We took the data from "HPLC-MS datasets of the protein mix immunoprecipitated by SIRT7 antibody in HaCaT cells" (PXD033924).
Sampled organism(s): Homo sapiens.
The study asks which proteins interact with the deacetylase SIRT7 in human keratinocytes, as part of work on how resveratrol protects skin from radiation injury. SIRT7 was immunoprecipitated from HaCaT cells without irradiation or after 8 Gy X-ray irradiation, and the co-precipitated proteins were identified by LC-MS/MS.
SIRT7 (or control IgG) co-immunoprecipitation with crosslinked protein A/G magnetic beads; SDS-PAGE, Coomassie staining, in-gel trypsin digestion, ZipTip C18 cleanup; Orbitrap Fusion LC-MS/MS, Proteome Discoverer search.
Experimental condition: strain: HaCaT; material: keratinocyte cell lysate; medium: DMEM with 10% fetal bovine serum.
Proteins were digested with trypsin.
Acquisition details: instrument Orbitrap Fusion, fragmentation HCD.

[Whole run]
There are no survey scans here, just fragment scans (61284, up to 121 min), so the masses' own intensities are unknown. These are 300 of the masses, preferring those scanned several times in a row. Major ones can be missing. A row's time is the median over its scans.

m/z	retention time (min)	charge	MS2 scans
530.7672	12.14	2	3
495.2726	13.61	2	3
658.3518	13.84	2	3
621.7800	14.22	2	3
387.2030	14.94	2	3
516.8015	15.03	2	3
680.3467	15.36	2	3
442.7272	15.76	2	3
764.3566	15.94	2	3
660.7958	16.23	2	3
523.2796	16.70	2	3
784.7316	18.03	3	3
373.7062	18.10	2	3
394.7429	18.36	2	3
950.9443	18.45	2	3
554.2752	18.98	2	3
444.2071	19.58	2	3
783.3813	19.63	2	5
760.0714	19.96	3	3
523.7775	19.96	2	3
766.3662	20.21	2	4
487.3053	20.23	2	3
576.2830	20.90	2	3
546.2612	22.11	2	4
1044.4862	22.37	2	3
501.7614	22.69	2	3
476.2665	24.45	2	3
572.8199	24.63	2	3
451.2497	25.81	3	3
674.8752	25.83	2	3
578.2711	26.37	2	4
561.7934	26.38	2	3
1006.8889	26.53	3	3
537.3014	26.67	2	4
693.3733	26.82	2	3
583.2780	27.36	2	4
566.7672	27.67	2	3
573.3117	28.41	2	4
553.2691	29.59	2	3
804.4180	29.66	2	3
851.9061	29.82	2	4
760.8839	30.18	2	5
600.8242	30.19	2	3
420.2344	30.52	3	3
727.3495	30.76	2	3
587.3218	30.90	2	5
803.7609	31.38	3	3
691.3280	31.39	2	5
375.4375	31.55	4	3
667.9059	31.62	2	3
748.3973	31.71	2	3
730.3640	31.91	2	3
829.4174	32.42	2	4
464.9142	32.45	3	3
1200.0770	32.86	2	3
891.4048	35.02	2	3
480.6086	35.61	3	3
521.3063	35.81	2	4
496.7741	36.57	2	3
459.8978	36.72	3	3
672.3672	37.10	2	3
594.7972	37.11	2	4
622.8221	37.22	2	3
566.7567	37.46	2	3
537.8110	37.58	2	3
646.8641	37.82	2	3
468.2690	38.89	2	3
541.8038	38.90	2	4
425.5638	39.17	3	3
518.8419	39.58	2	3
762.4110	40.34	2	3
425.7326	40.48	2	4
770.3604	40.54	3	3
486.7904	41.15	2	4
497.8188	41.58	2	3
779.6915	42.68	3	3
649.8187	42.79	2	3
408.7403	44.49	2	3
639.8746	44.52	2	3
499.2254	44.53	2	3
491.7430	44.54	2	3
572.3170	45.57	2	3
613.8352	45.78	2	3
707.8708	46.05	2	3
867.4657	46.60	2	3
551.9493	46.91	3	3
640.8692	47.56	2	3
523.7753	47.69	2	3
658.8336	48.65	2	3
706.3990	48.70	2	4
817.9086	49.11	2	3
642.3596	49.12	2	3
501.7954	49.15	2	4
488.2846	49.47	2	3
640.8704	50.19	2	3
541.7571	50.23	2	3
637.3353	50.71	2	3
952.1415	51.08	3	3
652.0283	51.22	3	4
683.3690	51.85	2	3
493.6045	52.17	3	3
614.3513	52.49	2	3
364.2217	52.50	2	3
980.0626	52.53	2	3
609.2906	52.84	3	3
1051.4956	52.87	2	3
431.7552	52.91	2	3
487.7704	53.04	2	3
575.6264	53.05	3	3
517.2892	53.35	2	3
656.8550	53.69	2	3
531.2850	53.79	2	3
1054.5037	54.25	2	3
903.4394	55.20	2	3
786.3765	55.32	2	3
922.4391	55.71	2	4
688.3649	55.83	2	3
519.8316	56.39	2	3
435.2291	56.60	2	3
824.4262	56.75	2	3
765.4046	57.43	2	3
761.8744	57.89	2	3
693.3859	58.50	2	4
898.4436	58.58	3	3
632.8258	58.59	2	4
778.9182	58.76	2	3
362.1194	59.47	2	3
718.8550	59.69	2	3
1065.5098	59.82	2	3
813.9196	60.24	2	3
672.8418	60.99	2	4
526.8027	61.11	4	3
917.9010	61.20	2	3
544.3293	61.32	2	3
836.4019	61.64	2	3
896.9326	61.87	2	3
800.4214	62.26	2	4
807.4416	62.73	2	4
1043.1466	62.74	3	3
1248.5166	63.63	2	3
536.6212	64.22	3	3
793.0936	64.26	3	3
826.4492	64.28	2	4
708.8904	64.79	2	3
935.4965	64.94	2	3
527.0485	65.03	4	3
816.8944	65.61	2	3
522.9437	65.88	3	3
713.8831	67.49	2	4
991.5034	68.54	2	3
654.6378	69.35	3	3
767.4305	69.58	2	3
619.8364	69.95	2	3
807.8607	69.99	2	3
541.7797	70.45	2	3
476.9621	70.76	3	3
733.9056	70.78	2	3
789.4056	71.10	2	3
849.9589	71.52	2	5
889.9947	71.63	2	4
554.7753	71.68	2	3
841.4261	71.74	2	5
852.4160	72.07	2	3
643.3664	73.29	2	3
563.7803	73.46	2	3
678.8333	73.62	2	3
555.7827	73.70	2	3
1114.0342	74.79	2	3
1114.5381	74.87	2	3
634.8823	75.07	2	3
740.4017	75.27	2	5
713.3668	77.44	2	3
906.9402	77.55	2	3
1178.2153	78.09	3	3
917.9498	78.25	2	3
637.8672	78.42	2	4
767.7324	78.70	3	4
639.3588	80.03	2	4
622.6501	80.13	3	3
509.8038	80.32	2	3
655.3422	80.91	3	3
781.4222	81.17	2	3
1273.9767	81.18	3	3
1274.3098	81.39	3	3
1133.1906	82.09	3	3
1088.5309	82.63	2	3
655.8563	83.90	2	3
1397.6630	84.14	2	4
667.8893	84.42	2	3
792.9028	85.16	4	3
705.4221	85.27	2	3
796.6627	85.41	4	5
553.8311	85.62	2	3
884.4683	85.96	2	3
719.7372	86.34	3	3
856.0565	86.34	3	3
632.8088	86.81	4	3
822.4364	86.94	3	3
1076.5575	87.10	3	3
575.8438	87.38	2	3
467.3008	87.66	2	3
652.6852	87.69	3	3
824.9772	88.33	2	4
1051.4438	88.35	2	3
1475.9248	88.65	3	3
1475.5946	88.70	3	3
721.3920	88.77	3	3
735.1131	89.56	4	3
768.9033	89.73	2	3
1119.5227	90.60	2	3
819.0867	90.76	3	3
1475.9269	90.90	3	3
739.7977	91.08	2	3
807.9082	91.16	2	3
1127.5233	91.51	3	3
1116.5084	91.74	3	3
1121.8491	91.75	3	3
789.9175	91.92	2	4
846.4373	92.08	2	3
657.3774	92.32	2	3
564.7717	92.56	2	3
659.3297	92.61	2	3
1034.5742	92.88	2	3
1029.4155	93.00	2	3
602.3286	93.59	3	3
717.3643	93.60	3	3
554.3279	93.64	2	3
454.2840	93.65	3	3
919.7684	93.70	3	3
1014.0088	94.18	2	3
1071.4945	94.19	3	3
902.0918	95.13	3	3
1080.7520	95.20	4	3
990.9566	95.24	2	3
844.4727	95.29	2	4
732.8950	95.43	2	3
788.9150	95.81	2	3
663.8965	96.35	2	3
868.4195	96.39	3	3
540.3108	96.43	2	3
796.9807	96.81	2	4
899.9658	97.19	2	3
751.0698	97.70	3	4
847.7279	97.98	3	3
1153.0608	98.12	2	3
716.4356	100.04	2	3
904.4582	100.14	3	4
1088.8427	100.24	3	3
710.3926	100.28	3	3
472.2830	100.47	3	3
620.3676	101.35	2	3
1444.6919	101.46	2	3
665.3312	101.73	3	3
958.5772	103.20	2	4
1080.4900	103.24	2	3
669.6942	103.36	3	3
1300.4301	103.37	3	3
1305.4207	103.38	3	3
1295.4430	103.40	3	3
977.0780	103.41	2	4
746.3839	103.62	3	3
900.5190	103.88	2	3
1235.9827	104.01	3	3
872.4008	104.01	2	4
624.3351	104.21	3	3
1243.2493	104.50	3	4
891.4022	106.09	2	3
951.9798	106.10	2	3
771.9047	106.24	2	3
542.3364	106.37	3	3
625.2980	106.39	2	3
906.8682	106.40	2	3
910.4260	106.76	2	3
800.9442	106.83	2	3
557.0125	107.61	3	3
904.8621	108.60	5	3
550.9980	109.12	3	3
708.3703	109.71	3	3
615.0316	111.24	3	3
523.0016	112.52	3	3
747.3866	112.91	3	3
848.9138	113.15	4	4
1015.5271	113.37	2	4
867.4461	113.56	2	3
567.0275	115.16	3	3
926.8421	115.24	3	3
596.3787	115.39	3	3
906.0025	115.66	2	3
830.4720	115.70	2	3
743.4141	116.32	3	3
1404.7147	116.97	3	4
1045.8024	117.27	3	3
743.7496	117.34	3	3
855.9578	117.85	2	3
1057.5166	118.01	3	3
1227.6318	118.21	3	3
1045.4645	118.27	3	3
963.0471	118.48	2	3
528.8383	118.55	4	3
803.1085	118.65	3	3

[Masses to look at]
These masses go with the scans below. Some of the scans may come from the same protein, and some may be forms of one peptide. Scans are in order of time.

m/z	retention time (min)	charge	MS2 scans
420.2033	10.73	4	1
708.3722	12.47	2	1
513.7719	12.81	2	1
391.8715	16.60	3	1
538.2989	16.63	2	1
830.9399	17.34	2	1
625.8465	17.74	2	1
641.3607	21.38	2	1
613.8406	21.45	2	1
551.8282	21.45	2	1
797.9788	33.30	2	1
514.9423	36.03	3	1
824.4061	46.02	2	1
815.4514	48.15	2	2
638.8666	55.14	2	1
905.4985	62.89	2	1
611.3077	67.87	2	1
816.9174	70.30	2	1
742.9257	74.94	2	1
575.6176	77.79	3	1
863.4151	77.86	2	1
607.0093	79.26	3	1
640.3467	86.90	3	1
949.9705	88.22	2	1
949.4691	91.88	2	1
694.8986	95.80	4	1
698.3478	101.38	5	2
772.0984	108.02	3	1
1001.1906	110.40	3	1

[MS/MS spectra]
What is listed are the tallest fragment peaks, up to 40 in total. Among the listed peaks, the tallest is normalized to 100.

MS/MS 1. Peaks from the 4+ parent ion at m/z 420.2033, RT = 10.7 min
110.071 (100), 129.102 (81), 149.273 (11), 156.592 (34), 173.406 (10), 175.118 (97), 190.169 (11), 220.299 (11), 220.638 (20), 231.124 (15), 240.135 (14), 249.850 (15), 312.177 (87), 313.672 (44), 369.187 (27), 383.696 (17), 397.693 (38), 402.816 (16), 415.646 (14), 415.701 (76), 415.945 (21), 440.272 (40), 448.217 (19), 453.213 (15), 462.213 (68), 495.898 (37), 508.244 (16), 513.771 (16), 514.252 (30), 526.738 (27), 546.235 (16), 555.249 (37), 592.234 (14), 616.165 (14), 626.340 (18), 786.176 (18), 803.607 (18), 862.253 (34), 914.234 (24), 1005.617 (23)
Fragment ions: 175.118 is y1 | 312.177 is y2 | 156.592 is y2^2 | 440.272 is y3 | 220.638 is y3^2 | 626.340 is y5 | 313.672 is y5^2 | 514.252 is y12^3 | 397.693 is b6^2 | 462.213 is b7^2 | 526.738 is b8^2 | 555.249 is b9^2 | 369.187 is y6-H2O^2 | 453.213 is b7-H2O^2 | 546.235 is b9-H2O^2 | 415.701 is precursor-H2O^4 | 415.945 is precursor-NH3^4 | 110.071 is H immonium
Peptide: HLREEEEEGEKHR, probability 0.99
Protein: Coiled-coil domain-containing protein 12 (CCDC12, Q8WUD4)

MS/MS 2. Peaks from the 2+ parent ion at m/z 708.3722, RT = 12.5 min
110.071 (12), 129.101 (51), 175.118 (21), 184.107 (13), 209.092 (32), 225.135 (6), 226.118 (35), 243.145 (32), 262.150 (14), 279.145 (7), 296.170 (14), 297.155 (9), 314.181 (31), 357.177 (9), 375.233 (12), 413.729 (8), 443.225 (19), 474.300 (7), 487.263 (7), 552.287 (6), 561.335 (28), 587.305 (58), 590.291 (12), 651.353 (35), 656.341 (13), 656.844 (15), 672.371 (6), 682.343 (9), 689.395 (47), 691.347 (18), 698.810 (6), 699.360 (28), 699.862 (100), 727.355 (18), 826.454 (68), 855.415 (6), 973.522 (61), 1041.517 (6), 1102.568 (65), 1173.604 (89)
Fragment ions: 175.118 is y1 | 262.150 is y2 | 375.233 is y3 | 474.300 is y4 | 561.335 is y5 | 689.395 is y6 | 826.454 is y7 | 413.729 is y7^2 | 973.522 is y8 | 487.263 is y8^2 | 1102.568 is y9 | 1173.604 is y10 | 587.305 is y10^2 | 651.353 is y11^2 | 243.145 is b2 | 314.181 is b3 | 443.225 is b4 | 590.291 is b5 | 727.355 is b6 | 855.415 is b7 | 1041.517 is b9 | 672.371 is y6-NH3 | 225.135 is b2-H2O | 226.118 is b2-NH3 | 296.170 is b3-H2O | 297.155 is b3-NH3 | 699.360 is precursor-H2O^2 | 699.862 is precursor-NH3^2 | 110.071 is H immonium
Peptide: NKAEFHQSVISR, probability 0.99
Protein: Desmoglein-3 (DSG3, P32926)

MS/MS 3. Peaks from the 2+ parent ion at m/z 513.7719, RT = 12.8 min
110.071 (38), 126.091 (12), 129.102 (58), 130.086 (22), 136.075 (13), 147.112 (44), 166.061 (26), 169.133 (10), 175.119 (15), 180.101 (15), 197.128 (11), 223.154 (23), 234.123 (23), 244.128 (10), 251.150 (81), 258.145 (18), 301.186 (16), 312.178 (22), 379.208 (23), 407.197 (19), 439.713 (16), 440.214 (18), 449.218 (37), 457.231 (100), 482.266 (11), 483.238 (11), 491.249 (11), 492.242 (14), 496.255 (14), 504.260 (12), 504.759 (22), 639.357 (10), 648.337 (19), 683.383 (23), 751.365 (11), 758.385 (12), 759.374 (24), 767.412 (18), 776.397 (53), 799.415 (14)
Fragment ions: 147.112 is y1 | 407.197 is y3 | 648.337 is y5 | 776.397 is y6 | 457.231 is y7^2 | 251.150 is b2 | 379.208 is b3 | 129.102 is y1-H2O | 130.086 is y1-NH3 | 258.145 is y2-H2O | 758.385 is y6-H2O | 759.374 is y6-NH3 | 223.154 is a2 | 110.071 is H immonium
Peptide: LHQLQMEK, probability 0.99
Protein: Nesprin-2 (SYNE2, Q8WXH0)

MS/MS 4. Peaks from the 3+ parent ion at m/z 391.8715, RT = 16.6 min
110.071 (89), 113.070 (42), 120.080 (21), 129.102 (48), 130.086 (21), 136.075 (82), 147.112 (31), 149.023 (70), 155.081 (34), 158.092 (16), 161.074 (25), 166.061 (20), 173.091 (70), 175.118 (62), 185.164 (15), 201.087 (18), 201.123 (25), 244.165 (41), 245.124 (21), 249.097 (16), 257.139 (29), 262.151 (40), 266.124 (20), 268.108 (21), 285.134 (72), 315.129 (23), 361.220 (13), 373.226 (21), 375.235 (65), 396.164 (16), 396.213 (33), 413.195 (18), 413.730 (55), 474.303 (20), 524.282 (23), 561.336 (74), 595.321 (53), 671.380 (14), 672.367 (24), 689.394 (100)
Against scan 2, the neutral mass is about 242.14 Da lighter. The peaks in common include that scan's y1, y2, y3, y4, y5, y6 and y7^2. Moved by the same mass: scan 2's b4 to 201.087 (b2 here).
Fragment ions: 175.118 is y1 | 262.151 is y2 | 375.235 is y3 | 474.303 is y4 | 561.336 is y5 | 689.394 is y6 | 413.730 is y7^2 | 201.087 is b2 | 158.092 is y1-NH3 | 245.124 is y2-NH3 | 671.380 is y6-H2O | 672.367 is y6-NH3 | 173.091 is a2 | 201.123 is internal IS | 257.139 is internal FH-CO | 266.124 is internal HQ | 285.134 is internal FH | 413.195 is internal FHQ | 110.071 is H immonium | 120.080 is F immonium
Peptide: AEFHQSVISR, probability 0.99
Protein: Desmoglein-3 (DSG3, P32926)

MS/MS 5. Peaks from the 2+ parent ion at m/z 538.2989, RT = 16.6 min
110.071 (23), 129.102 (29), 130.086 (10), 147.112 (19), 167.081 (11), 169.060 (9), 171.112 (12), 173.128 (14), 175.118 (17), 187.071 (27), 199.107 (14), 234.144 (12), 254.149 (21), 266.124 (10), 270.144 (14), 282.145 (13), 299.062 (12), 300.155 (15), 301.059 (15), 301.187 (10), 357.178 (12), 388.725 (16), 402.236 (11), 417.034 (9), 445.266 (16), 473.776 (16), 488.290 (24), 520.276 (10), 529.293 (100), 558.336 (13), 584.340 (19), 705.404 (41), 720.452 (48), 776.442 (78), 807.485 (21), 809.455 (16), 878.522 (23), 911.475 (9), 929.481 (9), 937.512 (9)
Fragment ions: 147.112 is y1 | 234.144 is y2 | 402.236 is y4 | 558.336 is y5 | 705.404 is y6 | 776.442 is y7 | 388.725 is y7^2 | 445.266 is y8^2 | 473.776 is y9^2 | 187.071 is b2 | 300.155 is b3 | 929.481 is b9 | 129.102 is y1-H2O | 130.086 is y1-NH3 | 169.060 is b2-H2O | 282.145 is b3-H2O | 911.475 is b9-H2O | 529.293 is precursor-H2O^2 | 171.112 is internal GI
Peptide: EGIAFRPASK, probability 0.99
Protein: Desmoglein-3 (DSG3, P32926)

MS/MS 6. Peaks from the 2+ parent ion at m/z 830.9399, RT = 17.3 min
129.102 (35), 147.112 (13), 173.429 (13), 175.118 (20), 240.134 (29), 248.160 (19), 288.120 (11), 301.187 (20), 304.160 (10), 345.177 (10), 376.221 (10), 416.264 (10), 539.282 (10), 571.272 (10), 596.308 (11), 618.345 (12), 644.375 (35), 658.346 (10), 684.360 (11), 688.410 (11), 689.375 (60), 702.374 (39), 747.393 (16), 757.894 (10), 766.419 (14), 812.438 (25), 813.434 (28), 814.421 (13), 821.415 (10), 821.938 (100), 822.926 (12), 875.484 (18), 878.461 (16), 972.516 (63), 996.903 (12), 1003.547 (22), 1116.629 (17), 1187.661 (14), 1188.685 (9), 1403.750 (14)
Fragment ions: 147.112 is y1 | 248.160 is y2 | 376.221 is y3 | 618.345 is y5 | 747.393 is y6 | 875.484 is y7 | 1003.547 is y8 | 1116.629 is y9 | 1187.661 is y10 | 1403.750 is y12 | 702.374 is y12^2 | 766.419 is y13^2 | 345.177 is b3 | 658.346 is b6 | 757.894 is b13^2 | 129.102 is y1-H2O | 240.134 is b2-H2O | 821.938 is precursor-H2O^2 | 288.120 is internal SEA
Peptide: EKSEAIQKELEQTK, probability 0.99
Protein: SUN domain-containing protein 1 (SUN1, O94901)

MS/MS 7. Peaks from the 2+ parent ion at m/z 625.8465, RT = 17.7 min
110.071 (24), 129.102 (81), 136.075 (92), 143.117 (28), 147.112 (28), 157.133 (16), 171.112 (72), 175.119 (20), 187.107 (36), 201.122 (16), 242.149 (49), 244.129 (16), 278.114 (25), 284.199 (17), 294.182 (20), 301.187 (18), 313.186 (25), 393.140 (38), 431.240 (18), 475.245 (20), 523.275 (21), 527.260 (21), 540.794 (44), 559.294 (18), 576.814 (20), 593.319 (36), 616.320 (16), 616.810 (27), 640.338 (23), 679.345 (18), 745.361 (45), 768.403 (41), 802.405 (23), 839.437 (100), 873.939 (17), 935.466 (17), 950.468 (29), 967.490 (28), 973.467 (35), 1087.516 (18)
Fragment ions: 147.112 is y1 | 527.260 is y4 | 640.338 is y5 | 768.403 is y6 | 839.437 is y7 | 967.490 is y8 | 540.794 is y9^2 | 171.112 is b2 | 284.199 is b3 | 129.102 is y1-H2O | 950.468 is y8-NH3 | 475.245 is y8-H2O^2 | 143.117 is a2 | 313.186 is internal ALQ | 110.071 is H immonium
Peptide: VALQAQIENHK, probability 0.99
Protein: Nesprin-2 (SYNE2, Q8WXH0)

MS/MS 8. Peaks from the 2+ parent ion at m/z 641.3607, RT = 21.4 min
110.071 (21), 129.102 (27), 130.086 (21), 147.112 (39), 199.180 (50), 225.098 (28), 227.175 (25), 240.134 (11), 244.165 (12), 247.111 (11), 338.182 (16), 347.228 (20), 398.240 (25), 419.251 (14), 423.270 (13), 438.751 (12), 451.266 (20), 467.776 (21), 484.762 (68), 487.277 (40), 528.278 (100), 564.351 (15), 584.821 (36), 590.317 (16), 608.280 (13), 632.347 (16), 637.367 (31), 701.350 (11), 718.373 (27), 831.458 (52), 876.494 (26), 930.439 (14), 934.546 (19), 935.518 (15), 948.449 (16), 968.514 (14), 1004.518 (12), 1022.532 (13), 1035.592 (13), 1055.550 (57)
Fragment ions: 147.112 is y1 | 347.228 is y3 | 590.317 is y5 | 718.373 is y6 | 831.458 is y7 | 968.514 is y8 | 484.762 is y8^2 | 1055.550 is y9 | 528.278 is y9^2 | 584.821 is y10^2 | 227.175 is b2 | 451.266 is b4 | 564.351 is b5 | 1022.532 is b9 | 129.102 is y1-H2O | 130.086 is y1-NH3 | 701.350 is y6-NH3 | 1004.518 is b9-H2O | 199.180 is a2 | 423.270 is a4 | 225.098 is internal SH | 338.182 is internal LSH | 110.071 is H immonium
Peptide: ILSHLQQDSLK, probability 0.99
Protein: Probable ATP-dependent RNA helicase DDX56 (DDX56, Q9NY93)
Another precursor seems to contribute: GSTHPQPGVSPPAAPAAPGPK, charge 3, m/z 641.00; its peaks: 244.165 is y2 | 398.240 is y4 | 608.280 is b6 | 637.367 is y7 | 876.494 is y10 | 948.449 is b10

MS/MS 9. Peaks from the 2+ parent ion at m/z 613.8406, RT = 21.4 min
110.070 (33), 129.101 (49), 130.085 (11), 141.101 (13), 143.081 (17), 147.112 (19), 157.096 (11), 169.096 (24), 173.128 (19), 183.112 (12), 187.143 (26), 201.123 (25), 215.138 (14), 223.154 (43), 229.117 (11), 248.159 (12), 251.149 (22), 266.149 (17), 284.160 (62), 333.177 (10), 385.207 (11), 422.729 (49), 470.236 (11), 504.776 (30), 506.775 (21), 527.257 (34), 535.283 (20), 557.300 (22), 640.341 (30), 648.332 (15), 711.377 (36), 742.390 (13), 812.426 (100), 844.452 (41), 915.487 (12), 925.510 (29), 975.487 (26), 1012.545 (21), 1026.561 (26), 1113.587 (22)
Fragment ions: 147.112 is y1 | 333.177 is y3 | 470.236 is y4 | 527.257 is y5 | 640.341 is y6 | 711.377 is y7 | 812.426 is y8 | 925.510 is y9 | 1026.561 is y10 | 1113.587 is y11 | 557.300 is y11^2 | 201.123 is b2 | 129.101 is y1-H2O | 130.085 is y1-NH3 | 504.776 is y10-H2O^2 | 183.112 is b2-H2O | 284.160 is b3-H2O | 173.128 is a2 | 187.143 is internal TI-CO | 215.138 is internal TI | 110.070 is H immonium
Peptide: ISTITALGHEGK, probability 0.99
Protein: Remodeling and spacing factor 1 (RSF1, Q96T23)

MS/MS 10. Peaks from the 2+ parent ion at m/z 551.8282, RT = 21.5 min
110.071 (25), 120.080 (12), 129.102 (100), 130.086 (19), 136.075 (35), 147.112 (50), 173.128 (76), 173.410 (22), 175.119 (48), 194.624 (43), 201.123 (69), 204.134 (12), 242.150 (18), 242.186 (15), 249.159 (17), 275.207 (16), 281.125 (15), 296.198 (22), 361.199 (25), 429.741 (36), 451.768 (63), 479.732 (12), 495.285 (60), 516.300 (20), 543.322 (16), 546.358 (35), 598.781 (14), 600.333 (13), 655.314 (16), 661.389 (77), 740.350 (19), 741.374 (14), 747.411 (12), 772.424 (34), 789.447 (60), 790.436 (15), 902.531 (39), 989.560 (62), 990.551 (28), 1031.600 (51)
Fragment ions: 147.112 is y1 | 275.207 is y2 | 546.358 is y5 | 661.389 is y6 | 789.447 is y7 | 902.531 is y8 | 451.768 is y8^2 | 989.560 is y9 | 495.285 is y9^2 | 201.123 is b2 | 129.102 is y1-H2O | 130.086 is y1-NH3 | 772.424 is y7-NH3 | 296.198 is b3-H2O | 173.128 is a2 | 242.150 is internal LQ | 242.186 is internal LK
Peptide: LSLQDGTLKK, probability 0.99
Protein: Nesprin-2 (SYNE2, Q8WXH0)

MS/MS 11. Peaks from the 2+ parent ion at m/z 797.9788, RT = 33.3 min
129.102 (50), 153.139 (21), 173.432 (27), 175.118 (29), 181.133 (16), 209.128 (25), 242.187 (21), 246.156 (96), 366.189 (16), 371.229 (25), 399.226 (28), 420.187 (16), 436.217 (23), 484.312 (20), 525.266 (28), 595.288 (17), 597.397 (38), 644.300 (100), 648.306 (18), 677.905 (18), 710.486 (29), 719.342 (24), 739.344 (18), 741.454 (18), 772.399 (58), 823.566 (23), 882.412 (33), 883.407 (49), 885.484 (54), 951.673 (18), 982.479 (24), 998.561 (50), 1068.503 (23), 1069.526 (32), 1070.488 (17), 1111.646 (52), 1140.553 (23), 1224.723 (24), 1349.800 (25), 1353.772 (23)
Fragment ions: 175.118 is y1 | 246.156 is y2 | 644.300 is y6 | 772.399 is y7 | 885.484 is y8 | 998.561 is y9 | 1111.646 is y10 | 1224.723 is y11 | 1353.772 is y12 | 242.187 is b2 | 371.229 is b3 | 484.312 is b4 | 597.397 is b5 | 710.486 is b6 | 823.566 is b7 | 1349.800 is b12
Peptide: IKEIILLKPEGDAR, probability 0.98
Protein: Nesprin-2 (SYNE2, Q8WXH0)

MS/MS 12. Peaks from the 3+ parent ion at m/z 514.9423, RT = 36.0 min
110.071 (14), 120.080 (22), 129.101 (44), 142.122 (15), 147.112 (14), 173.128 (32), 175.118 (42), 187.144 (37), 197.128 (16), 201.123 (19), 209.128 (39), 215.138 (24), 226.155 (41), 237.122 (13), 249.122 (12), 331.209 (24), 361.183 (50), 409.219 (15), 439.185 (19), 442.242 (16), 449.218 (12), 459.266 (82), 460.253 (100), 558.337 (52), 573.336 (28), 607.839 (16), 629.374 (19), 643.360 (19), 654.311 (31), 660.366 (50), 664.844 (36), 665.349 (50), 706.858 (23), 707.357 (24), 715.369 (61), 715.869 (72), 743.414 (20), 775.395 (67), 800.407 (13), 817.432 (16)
Fragment ions: 175.118 is y1 | 331.209 is y3 | 459.266 is y4 | 558.337 is y5 | 629.374 is y6 | 743.414 is y7 | 664.844 is y11^2 | 715.369 is y12^2 | 215.138 is b2 | 800.407 is b6 | 442.242 is y4-NH3 | 706.858 is y12-NH3^2 | 197.128 is b2-H2O | 449.218 is b7-NH3^2 | 187.144 is a2 | 665.349 is y11^2 M+1 | 707.357 is y12-NH3^2 M+1 | 715.869 is y12^2 M+1
Peptide: LTDRWQNAVQGVR, probability 0.99
Protein: Nesprin-2 (SYNE2, Q8WXH0)

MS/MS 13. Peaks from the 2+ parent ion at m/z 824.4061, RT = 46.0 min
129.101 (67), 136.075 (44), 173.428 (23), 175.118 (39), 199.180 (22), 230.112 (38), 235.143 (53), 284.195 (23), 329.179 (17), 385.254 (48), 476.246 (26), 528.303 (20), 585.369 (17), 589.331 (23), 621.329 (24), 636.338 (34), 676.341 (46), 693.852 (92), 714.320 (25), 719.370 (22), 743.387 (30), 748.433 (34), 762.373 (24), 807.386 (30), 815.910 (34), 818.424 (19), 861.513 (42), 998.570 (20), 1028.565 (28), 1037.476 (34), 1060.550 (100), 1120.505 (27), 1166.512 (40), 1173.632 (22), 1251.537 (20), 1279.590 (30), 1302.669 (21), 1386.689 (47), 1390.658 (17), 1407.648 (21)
Fragment ions: 175.118 is y1 | 762.373 is y7 | 1120.505 is y10 | 1251.537 is y11 | 284.195 is b3 | 199.180 is a2
Peptide: LIGLMN(deam)NEAAQESTR, probability 0.30; else LIGLMNN(deam)EAAQESTR, probability 0.20
Protein: Serine/threonine-protein kinase VRK2 (VRK2, Q86Y07), if the peptide is right

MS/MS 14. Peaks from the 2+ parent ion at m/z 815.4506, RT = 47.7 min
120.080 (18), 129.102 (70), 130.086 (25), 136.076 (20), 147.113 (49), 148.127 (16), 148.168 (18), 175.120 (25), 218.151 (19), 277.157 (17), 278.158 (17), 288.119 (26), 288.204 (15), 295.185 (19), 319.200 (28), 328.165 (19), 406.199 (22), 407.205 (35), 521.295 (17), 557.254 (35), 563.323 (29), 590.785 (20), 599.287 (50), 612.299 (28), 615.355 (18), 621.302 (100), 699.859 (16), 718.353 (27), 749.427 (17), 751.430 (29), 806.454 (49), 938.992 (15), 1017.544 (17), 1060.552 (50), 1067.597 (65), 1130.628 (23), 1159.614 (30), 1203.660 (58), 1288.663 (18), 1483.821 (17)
Fragment ions: 147.113 is y1 | 218.151 is y2 | 319.200 is y3 | 563.323 is y5 | 1130.628 is y10 | 615.355 is y11^2 | 288.119 is b3 | 1067.597 is b10 | 129.102 is y1-H2O | 130.086 is y1-NH3 | 1483.821 is y14-NH3 | 806.454 is precursor-H2O^2 | 120.080 is F immonium
Peptide: ESAIVSRPLNPFTAK, probability 0.98
Protein: Nitric oxide synthase-interacting protein (NOSIP, Q9Y314)

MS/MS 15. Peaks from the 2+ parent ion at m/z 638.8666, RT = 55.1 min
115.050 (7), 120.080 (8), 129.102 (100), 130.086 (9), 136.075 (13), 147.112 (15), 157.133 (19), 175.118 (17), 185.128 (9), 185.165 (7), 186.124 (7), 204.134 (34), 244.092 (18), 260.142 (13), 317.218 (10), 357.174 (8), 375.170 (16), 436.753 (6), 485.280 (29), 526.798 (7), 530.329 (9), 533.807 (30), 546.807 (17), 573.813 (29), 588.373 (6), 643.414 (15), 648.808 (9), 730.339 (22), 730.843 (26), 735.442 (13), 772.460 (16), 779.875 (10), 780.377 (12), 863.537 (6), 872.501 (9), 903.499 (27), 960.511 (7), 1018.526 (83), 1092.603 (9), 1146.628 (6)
Fragment ions: 147.112 is y1 | 204.134 is y2 | 317.218 is y3 | 588.373 is y6 | 735.442 is y7 | 863.537 is y8 | 1092.603 is y10 | 546.807 is y10^2 | 185.128 is b2 | 960.511 is b9 | 129.102 is y1-H2O | 130.086 is y1-NH3 | 186.124 is y2-H2O | 157.133 is a2 | 120.080 is F immonium
Peptide: ALNDKFASLIGK, probability 0.99
Protein: Keratin, type II cytoskeletal 80 (KRT80, Q6KB66) (or a close relative)

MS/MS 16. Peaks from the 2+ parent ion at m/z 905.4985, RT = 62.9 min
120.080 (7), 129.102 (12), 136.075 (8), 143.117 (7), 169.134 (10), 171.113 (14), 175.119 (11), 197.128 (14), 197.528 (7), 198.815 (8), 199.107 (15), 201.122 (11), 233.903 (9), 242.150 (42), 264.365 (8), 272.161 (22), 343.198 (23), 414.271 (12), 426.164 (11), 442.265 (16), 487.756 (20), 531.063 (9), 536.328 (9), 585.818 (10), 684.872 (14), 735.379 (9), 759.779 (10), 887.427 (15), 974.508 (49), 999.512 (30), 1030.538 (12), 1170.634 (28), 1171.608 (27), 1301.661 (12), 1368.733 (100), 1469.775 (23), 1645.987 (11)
Fragment ions: 175.119 is y1 | 1368.733 is y11 | 684.872 is y11^2 | 1469.775 is y12 | 171.113 is b2 | 442.265 is b5 | 143.117 is a2 | 414.271 is a5 | 242.150 is internal AVA | 272.161 is internal VAT | 343.198 is internal AVAT
Peptide: VAVATLTHEQMIDLLR, probability 0.90
Protein: Signal-induced proliferation-associated 1-like protein 2 (SIPA1L2, Q9P2F8)

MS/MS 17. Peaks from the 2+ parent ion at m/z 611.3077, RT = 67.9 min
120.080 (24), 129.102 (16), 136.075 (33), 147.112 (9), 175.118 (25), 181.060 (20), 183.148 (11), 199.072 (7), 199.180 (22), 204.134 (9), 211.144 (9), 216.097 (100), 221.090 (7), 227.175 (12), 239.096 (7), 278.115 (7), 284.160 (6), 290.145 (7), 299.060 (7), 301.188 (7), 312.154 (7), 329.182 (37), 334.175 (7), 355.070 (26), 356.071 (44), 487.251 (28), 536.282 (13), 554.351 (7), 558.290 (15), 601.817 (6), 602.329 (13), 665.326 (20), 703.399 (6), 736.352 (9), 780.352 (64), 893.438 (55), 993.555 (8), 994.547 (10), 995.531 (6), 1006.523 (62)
Fragment ions: 175.118 is y1 | 290.145 is y2 | 536.282 is y4 | 665.326 is y5 | 780.352 is y6 | 893.438 is y7 | 1006.523 is y8 | 216.097 is b2 | 329.182 is b3 | 199.072 is b2-NH3 | 312.154 is b3-NH3 | 301.188 is a3 | 199.180 is internal LI-CO | 227.175 is internal LI | 120.080 is F immonium
Peptide: SQLIDEFVDR, probability 0.99
Protein: Cohesin subunit SA-1 (STAG1, Q8WVM7)

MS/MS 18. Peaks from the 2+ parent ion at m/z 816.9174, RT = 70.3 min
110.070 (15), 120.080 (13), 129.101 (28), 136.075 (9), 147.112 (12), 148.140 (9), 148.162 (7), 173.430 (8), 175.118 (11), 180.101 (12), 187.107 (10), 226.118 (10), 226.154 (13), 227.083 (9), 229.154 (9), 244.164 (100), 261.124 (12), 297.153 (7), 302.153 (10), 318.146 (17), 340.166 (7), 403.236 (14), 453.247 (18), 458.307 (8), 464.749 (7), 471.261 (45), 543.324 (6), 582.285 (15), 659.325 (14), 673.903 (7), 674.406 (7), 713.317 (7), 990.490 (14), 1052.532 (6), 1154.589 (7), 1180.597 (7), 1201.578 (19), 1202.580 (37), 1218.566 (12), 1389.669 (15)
Fragment ions: 147.112 is y1 | 244.164 is y2 | 1180.597 is y10 | 659.325 is y11^2 | 453.247 is b4 | 582.285 is b5 | 713.317 is b6 | 1389.669 is b12 | 129.101 is y1-H2O | 226.154 is y2-H2O | 110.070 is H immonium | 120.080 is F immonium
Peptide: TTIHEMFLSTLDPK, probability 0.90
Protein: Acyl-coenzyme A thioesterase 9, mitochondrial (ACOT9, Q9Y305)

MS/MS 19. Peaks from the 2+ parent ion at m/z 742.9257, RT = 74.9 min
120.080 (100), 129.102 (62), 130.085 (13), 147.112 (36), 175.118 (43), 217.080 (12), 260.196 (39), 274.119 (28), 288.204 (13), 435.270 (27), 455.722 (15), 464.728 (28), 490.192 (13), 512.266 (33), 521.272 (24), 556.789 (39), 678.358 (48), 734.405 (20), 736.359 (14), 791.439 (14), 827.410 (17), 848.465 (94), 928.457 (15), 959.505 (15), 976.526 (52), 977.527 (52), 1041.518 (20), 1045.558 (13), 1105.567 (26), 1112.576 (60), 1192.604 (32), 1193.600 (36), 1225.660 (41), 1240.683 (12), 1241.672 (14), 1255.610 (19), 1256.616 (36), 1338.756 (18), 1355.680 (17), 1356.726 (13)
Fragment ions: 147.112 is y1 | 260.196 is y2 | 827.410 is b7 | 928.457 is b8 | 464.728 is b8^2 | 1041.518 is b9 | 521.272 is b9^2 | 1112.576 is b10 | 556.789 is b10^2 | 1225.660 is b11 | 1338.756 is b12 | 129.102 is y1-H2O | 130.085 is y1-NH3 | 455.722 is b8-H2O^2 | 512.266 is b9-H2O^2 | 734.405 is precursor-NH3^2
Peptide: NRNELAETLALLK, probability 0.99
Protein: Remodeling and spacing factor 1 (RSF1, Q96T23)
Another precursor seems to contribute: GSFSEQGINEFLR, charge 2, m/z 742.36; its peaks: 175.118 is y1 | 288.204 is y2 | 435.270 is y3 | 678.358 is y5 | 791.439 is y6 | 848.465 is y7 | 976.526 is y8 | 1105.567 is y9 | 1192.604 is y10

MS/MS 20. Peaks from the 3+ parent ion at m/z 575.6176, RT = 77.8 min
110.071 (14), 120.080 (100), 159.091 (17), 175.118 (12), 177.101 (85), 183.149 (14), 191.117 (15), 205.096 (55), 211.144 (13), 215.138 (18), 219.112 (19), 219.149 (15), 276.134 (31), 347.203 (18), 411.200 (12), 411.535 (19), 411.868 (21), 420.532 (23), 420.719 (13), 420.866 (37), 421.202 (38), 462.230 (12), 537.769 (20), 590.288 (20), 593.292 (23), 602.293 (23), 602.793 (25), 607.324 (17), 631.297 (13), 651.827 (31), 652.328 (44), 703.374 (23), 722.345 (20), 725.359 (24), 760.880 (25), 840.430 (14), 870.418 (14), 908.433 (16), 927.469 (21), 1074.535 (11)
Fragment ions: 175.118 is y1 | 347.203 is y3 | 462.230 is y4 | 590.288 is y5 | 703.374 is y6 | 840.430 is y7 | 420.719 is y7^2 | 927.469 is y8 | 1074.535 is y9 | 537.769 is y9^2 | 602.293 is y10^2 | 651.827 is y11^2 | 725.359 is y12^2 | 760.880 is y13^2 | 205.096 is b2 | 276.134 is b3 | 593.292 is y10-H2O^2 | 177.101 is a2 | 191.117 is internal FA-CO | 219.112 is internal FA | 110.071 is H immonium | 120.080 is F immonium | 602.793 is y10^2 M+1 | 652.328 is y11^2 M+1
Peptide: GFAFVEFSHLQDATR, probability 0.99
Protein: RNA-binding protein 10 (RBM10, P98175)

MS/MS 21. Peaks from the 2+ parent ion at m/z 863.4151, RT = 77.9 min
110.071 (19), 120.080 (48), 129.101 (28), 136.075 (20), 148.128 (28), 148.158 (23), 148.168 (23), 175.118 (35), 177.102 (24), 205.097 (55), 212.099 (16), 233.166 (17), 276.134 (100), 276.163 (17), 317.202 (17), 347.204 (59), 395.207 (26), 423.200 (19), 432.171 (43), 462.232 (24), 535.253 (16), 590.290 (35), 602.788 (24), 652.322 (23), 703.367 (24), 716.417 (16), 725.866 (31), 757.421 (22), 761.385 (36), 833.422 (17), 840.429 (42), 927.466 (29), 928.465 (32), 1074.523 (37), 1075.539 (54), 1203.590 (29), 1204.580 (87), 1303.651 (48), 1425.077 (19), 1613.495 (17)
Fragment ions: nothing assigned
Peptide: no confident match

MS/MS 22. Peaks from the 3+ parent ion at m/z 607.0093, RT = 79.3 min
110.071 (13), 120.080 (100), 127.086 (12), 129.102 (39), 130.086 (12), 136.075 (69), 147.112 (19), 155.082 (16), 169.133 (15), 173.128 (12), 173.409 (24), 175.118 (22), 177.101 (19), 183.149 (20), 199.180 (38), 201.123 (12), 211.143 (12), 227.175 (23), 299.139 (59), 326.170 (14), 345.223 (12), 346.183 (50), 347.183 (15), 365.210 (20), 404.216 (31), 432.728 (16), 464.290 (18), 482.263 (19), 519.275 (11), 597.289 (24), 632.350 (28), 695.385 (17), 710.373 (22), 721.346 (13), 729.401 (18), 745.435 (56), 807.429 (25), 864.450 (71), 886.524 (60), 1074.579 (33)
Fragment ions: 147.112 is y1 | 482.263 is y4 | 597.289 is y5 | 710.373 is y6 | 807.429 is y7 | 404.216 is y7^2 | 864.450 is y8 | 432.728 is y8^2 | 1074.579 is y10 | 227.175 is b2 | 632.350 is b6 | 745.435 is b7 | 129.102 is y1-H2O | 130.086 is y1-NH3 | 347.183 is y6-NH3^2 | 199.180 is a2 | 127.086 is internal GP-CO | 155.082 is internal GP | 183.149 is internal IP-CO | 211.143 is internal IP | 326.170 is internal PLD | 110.071 is H immonium | 120.080 is F immonium
Peptide: ILNPHGIPLGPLDFSTK, probability 0.99
Protein: Serine/threonine-protein kinase VRK2 (VRK2, Q86Y07)

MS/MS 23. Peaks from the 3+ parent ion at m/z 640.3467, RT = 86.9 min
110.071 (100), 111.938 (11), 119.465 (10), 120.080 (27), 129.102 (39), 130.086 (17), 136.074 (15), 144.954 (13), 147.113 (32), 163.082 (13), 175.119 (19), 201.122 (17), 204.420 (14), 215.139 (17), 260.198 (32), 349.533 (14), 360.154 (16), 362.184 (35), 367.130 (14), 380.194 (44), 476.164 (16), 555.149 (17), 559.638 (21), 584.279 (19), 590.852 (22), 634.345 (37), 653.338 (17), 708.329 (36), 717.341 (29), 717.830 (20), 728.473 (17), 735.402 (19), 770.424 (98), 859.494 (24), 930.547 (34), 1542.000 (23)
Fragment ions: 147.113 is y1 | 260.198 is y2 | 728.473 is y6 | 930.547 is y8 | 590.852 is y10^2 | 770.424 is y13^2 | 559.638 is y14^3 | 380.194 is b3 | 717.341 is b12^2 | 129.102 is y1-H2O | 130.086 is y1-NH3 | 362.184 is b3-H2O | 708.329 is b12-H2O^2 | 215.139 is a2 | 634.345 is precursor-H2O^3 | 360.154 is internal PFD | 110.071 is H immonium | 120.080 is F immonium
Peptide: ELHPFDLHAMQNIILK, probability 0.99
Protein: Nesprin-2 (SYNE2, Q8WXH0)

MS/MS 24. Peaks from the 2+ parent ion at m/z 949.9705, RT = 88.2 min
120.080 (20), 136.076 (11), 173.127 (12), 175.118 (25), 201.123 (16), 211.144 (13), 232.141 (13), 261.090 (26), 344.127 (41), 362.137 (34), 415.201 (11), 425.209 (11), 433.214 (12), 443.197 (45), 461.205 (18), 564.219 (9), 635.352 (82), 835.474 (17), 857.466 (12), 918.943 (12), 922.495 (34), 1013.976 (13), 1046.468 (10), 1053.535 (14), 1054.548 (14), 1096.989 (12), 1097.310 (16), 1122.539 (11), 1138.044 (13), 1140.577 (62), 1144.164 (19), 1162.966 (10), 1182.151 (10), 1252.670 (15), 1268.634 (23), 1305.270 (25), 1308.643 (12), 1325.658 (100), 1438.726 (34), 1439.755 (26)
Fragment ions: 175.118 is y1 | 425.209 is y3 | 635.352 is y5 | 835.474 is y7 | 922.495 is y8 | 1053.535 is y9 | 1140.577 is y10 | 1268.634 is y11 | 1325.658 is y12 | 1438.726 is y13 | 261.090 is b2 | 362.137 is b3 | 461.205 is b4 | 1122.539 is y10-H2O | 1308.643 is y12-NH3 | 344.127 is b3-H2O | 443.197 is b4-H2O | 1046.468 is b10-H2O | 173.127 is internal TV-CO | 201.123 is internal TV | 211.144 is internal LP | 136.076 is Y immonium | 1054.548 is y9 M+1
Peptide: METVLGQSMSSLPLSYR, probability 0.99
Protein: Nesprin-2 (SYNE2, Q8WXH0)

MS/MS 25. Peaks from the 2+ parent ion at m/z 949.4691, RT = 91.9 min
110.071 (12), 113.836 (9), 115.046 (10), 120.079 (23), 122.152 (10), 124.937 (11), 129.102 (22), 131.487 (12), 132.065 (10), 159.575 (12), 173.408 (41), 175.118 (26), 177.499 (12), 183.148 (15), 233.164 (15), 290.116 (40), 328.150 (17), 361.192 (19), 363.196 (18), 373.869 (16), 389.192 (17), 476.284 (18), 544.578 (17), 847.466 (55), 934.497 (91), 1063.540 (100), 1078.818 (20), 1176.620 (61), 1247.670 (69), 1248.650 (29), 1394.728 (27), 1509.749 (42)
Fragment ions: 175.118 is y1 | 363.196 is y3 | 476.284 is y4 | 847.466 is y9 | 934.497 is y10 | 1063.540 is y11 | 1176.620 is y12 | 1247.670 is y13 | 1394.728 is y14 | 1509.749 is y15 | 290.116 is b3 | 389.192 is b4 | 361.192 is a4 | 120.079 is F immonium
Peptide: TGMVDFALESGGGSILSTR, probability 0.99
Protein: SUN domain-containing protein 1 (SUN1, O94901)

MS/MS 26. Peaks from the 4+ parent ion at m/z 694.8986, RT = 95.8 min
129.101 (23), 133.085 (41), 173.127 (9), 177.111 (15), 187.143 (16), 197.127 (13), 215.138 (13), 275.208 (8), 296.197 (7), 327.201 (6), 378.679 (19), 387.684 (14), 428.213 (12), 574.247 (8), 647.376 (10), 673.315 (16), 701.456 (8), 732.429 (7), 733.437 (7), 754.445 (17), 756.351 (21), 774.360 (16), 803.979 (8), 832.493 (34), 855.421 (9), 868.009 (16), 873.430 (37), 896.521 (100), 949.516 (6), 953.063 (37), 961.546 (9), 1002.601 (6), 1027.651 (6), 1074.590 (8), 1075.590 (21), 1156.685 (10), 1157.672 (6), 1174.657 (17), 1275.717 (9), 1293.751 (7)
Fragment ions: nothing assigned
Peptide: no peptide assigned

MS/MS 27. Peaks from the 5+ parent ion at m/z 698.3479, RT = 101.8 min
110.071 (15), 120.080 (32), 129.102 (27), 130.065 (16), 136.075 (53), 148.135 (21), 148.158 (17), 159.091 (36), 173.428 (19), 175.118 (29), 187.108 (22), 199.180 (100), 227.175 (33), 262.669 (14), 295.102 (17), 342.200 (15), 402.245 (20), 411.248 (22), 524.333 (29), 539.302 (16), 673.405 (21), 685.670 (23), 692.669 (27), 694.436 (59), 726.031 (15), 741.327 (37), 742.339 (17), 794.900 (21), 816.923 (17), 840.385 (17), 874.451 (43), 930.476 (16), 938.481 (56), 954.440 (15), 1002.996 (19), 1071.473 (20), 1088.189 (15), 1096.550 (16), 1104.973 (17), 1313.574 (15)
Fragment ions: 175.118 is y1 | 411.248 is y3 | 524.333 is y4 | 262.669 is y4^2 | 694.436 is y6 | 816.923 is y13^2 | 874.451 is y14^2 | 938.481 is y15^2 | 1002.996 is y16^2 | 227.175 is b2 | 342.200 is b3 | 199.180 is a2 | 110.071 is H immonium | 136.075 is Y immonium | 159.091 is W immonium
Peptide: IIDVVQDHYVDWEQDMERYPYVGILHVR, probability 0.90
Protein: LEM domain-containing protein 2 (LEMD2, Q8NC56)

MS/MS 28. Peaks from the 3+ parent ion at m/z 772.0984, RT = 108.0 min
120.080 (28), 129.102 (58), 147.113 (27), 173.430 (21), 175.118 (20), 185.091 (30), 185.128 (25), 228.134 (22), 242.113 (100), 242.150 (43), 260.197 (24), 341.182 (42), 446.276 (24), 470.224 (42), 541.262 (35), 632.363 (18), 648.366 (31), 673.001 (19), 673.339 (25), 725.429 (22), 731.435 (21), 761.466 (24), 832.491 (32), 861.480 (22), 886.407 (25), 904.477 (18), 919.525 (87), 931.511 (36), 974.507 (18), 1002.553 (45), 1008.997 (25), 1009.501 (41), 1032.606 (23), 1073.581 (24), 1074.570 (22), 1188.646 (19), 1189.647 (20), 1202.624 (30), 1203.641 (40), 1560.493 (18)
Fragment ions: 147.113 is y1 | 260.197 is y2 | 446.276 is y3 | 648.366 is y5 | 832.491 is y7 | 919.525 is y8 | 1032.606 is y9 | 725.429 is b6 | 129.102 is y1-H2O
Peptide: IKQNLQQLNSDISAITTWLK, probability 0.90
Protein: Nesprin-2 (SYNE2, Q8WXH0)

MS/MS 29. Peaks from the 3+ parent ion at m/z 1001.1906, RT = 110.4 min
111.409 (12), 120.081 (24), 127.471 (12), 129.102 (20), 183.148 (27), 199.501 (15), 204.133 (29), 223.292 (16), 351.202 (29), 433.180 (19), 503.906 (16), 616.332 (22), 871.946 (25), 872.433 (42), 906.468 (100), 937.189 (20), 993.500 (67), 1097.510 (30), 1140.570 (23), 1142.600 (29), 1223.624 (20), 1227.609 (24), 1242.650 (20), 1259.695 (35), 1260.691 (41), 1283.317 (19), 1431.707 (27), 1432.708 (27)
Fragment ions: 204.133 is y2 | 351.202 is y3 | 906.468 is y9 | 993.500 is y10 | 1140.570 is y11 | 1227.609 is y12 | 1431.707 is y14 | 871.946 is y17^2 | 616.332 is b6 | 1259.695 is b13 | 129.102 is y1-H2O | 1142.600 is b12-H2O | 1242.650 is b13-NH3 | 120.081 is F immonium | 1260.691 is b13 M+1 | 1432.708 is y14 M+1
Peptide: KVDSSVLGSLSSVPLTGFSFSPGNSSLFGK, probability 0.90
Protein: Nuclear pore complex protein Nup50 (NUP50, Q9UKX7)

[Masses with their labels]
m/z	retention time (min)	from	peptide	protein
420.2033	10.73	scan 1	HLREEEEEGEKHR	CCDC12
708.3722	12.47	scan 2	NKAEFHQSVISR	DSG3
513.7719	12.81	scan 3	LHQLQMEK	SYNE2
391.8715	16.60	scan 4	AEFHQSVISR	DSG3
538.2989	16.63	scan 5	EGIAFRPASK	DSG3
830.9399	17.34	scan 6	EKSEAIQKELEQTK	SUN1
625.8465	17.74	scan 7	VALQAQIENHK	SYNE2
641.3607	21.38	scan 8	ILSHLQQDSLK	DDX56
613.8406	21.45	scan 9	ISTITALGHEGK	RSF1
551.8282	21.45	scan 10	LSLQDGTLKK	SYNE2
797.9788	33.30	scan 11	IKEIILLKPEGDAR	SYNE2
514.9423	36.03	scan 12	LTDRWQNAVQGVR	SYNE2
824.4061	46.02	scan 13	LIGLMN(deam)NEAAQESTR (only a guess)	VRK2, if the peptide is right
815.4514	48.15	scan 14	ESAIVSRPLNPFTAK	NOSIP
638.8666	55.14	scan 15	ALNDKFASLIGK	KRT80 (or a close relative)
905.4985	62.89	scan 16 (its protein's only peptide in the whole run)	VAVATLTHEQMIDLLR	SIPA1L2 (rests on one peptide)
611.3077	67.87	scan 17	SQLIDEFVDR	STAG1
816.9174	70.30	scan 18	TTIHEMFLSTLDPK	ACOT9
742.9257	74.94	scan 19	NRNELAETLALLK	RSF1
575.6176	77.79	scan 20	GFAFVEFSHLQDATR	RBM10
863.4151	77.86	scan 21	unknown	-
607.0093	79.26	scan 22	ILNPHGIPLGPLDFSTK	VRK2
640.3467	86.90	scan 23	ELHPFDLHAMQNIILK	SYNE2
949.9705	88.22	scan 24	METVLGQSMSSLPLSYR	SYNE2
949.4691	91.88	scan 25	TGMVDFALESGGGSILSTR	SUN1
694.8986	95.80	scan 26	unknown	-
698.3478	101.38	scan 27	IIDVVQDHYVDWEQDMERYPYVGILHVR	LEMD2
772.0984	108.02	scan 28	IKQNLQQLNSDISAITTWLK	SYNE2
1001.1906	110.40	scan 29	KVDSSVLGSLSSVPLTGFSFSPGNSSLFGK	NUP50

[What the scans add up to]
- Scans 2, 4 and 5: 3 peptides of Desmoglein-3 (DSG3, P32926). These scans cover residues 351-362 and 379-388 of its 999 residues.
- Scans 3, 7, 10, 11, 12, 23, 24 and 28: 8 peptides of Nesprin-2 (SYNE2, Q8WXH0). These scans cover residues 1288-1303, 2083-2096, 2299-2308, 3378-3394, 4770-4780, 5051-5058, 5677-5689 and 6549-6568 of its 6885 residues.
- Scans 6 and 25: 2 peptides of SUN domain-containing protein 1 (SUN1, O94901). These scans cover residues 447-460 and 611-629 of its 785 residues.
- Scans 9 and 19: 2 peptides of Remodeling and spacing factor 1 (RSF1, Q96T23). These scans cover residues 194-206 and 428-439 of its 1441 residues.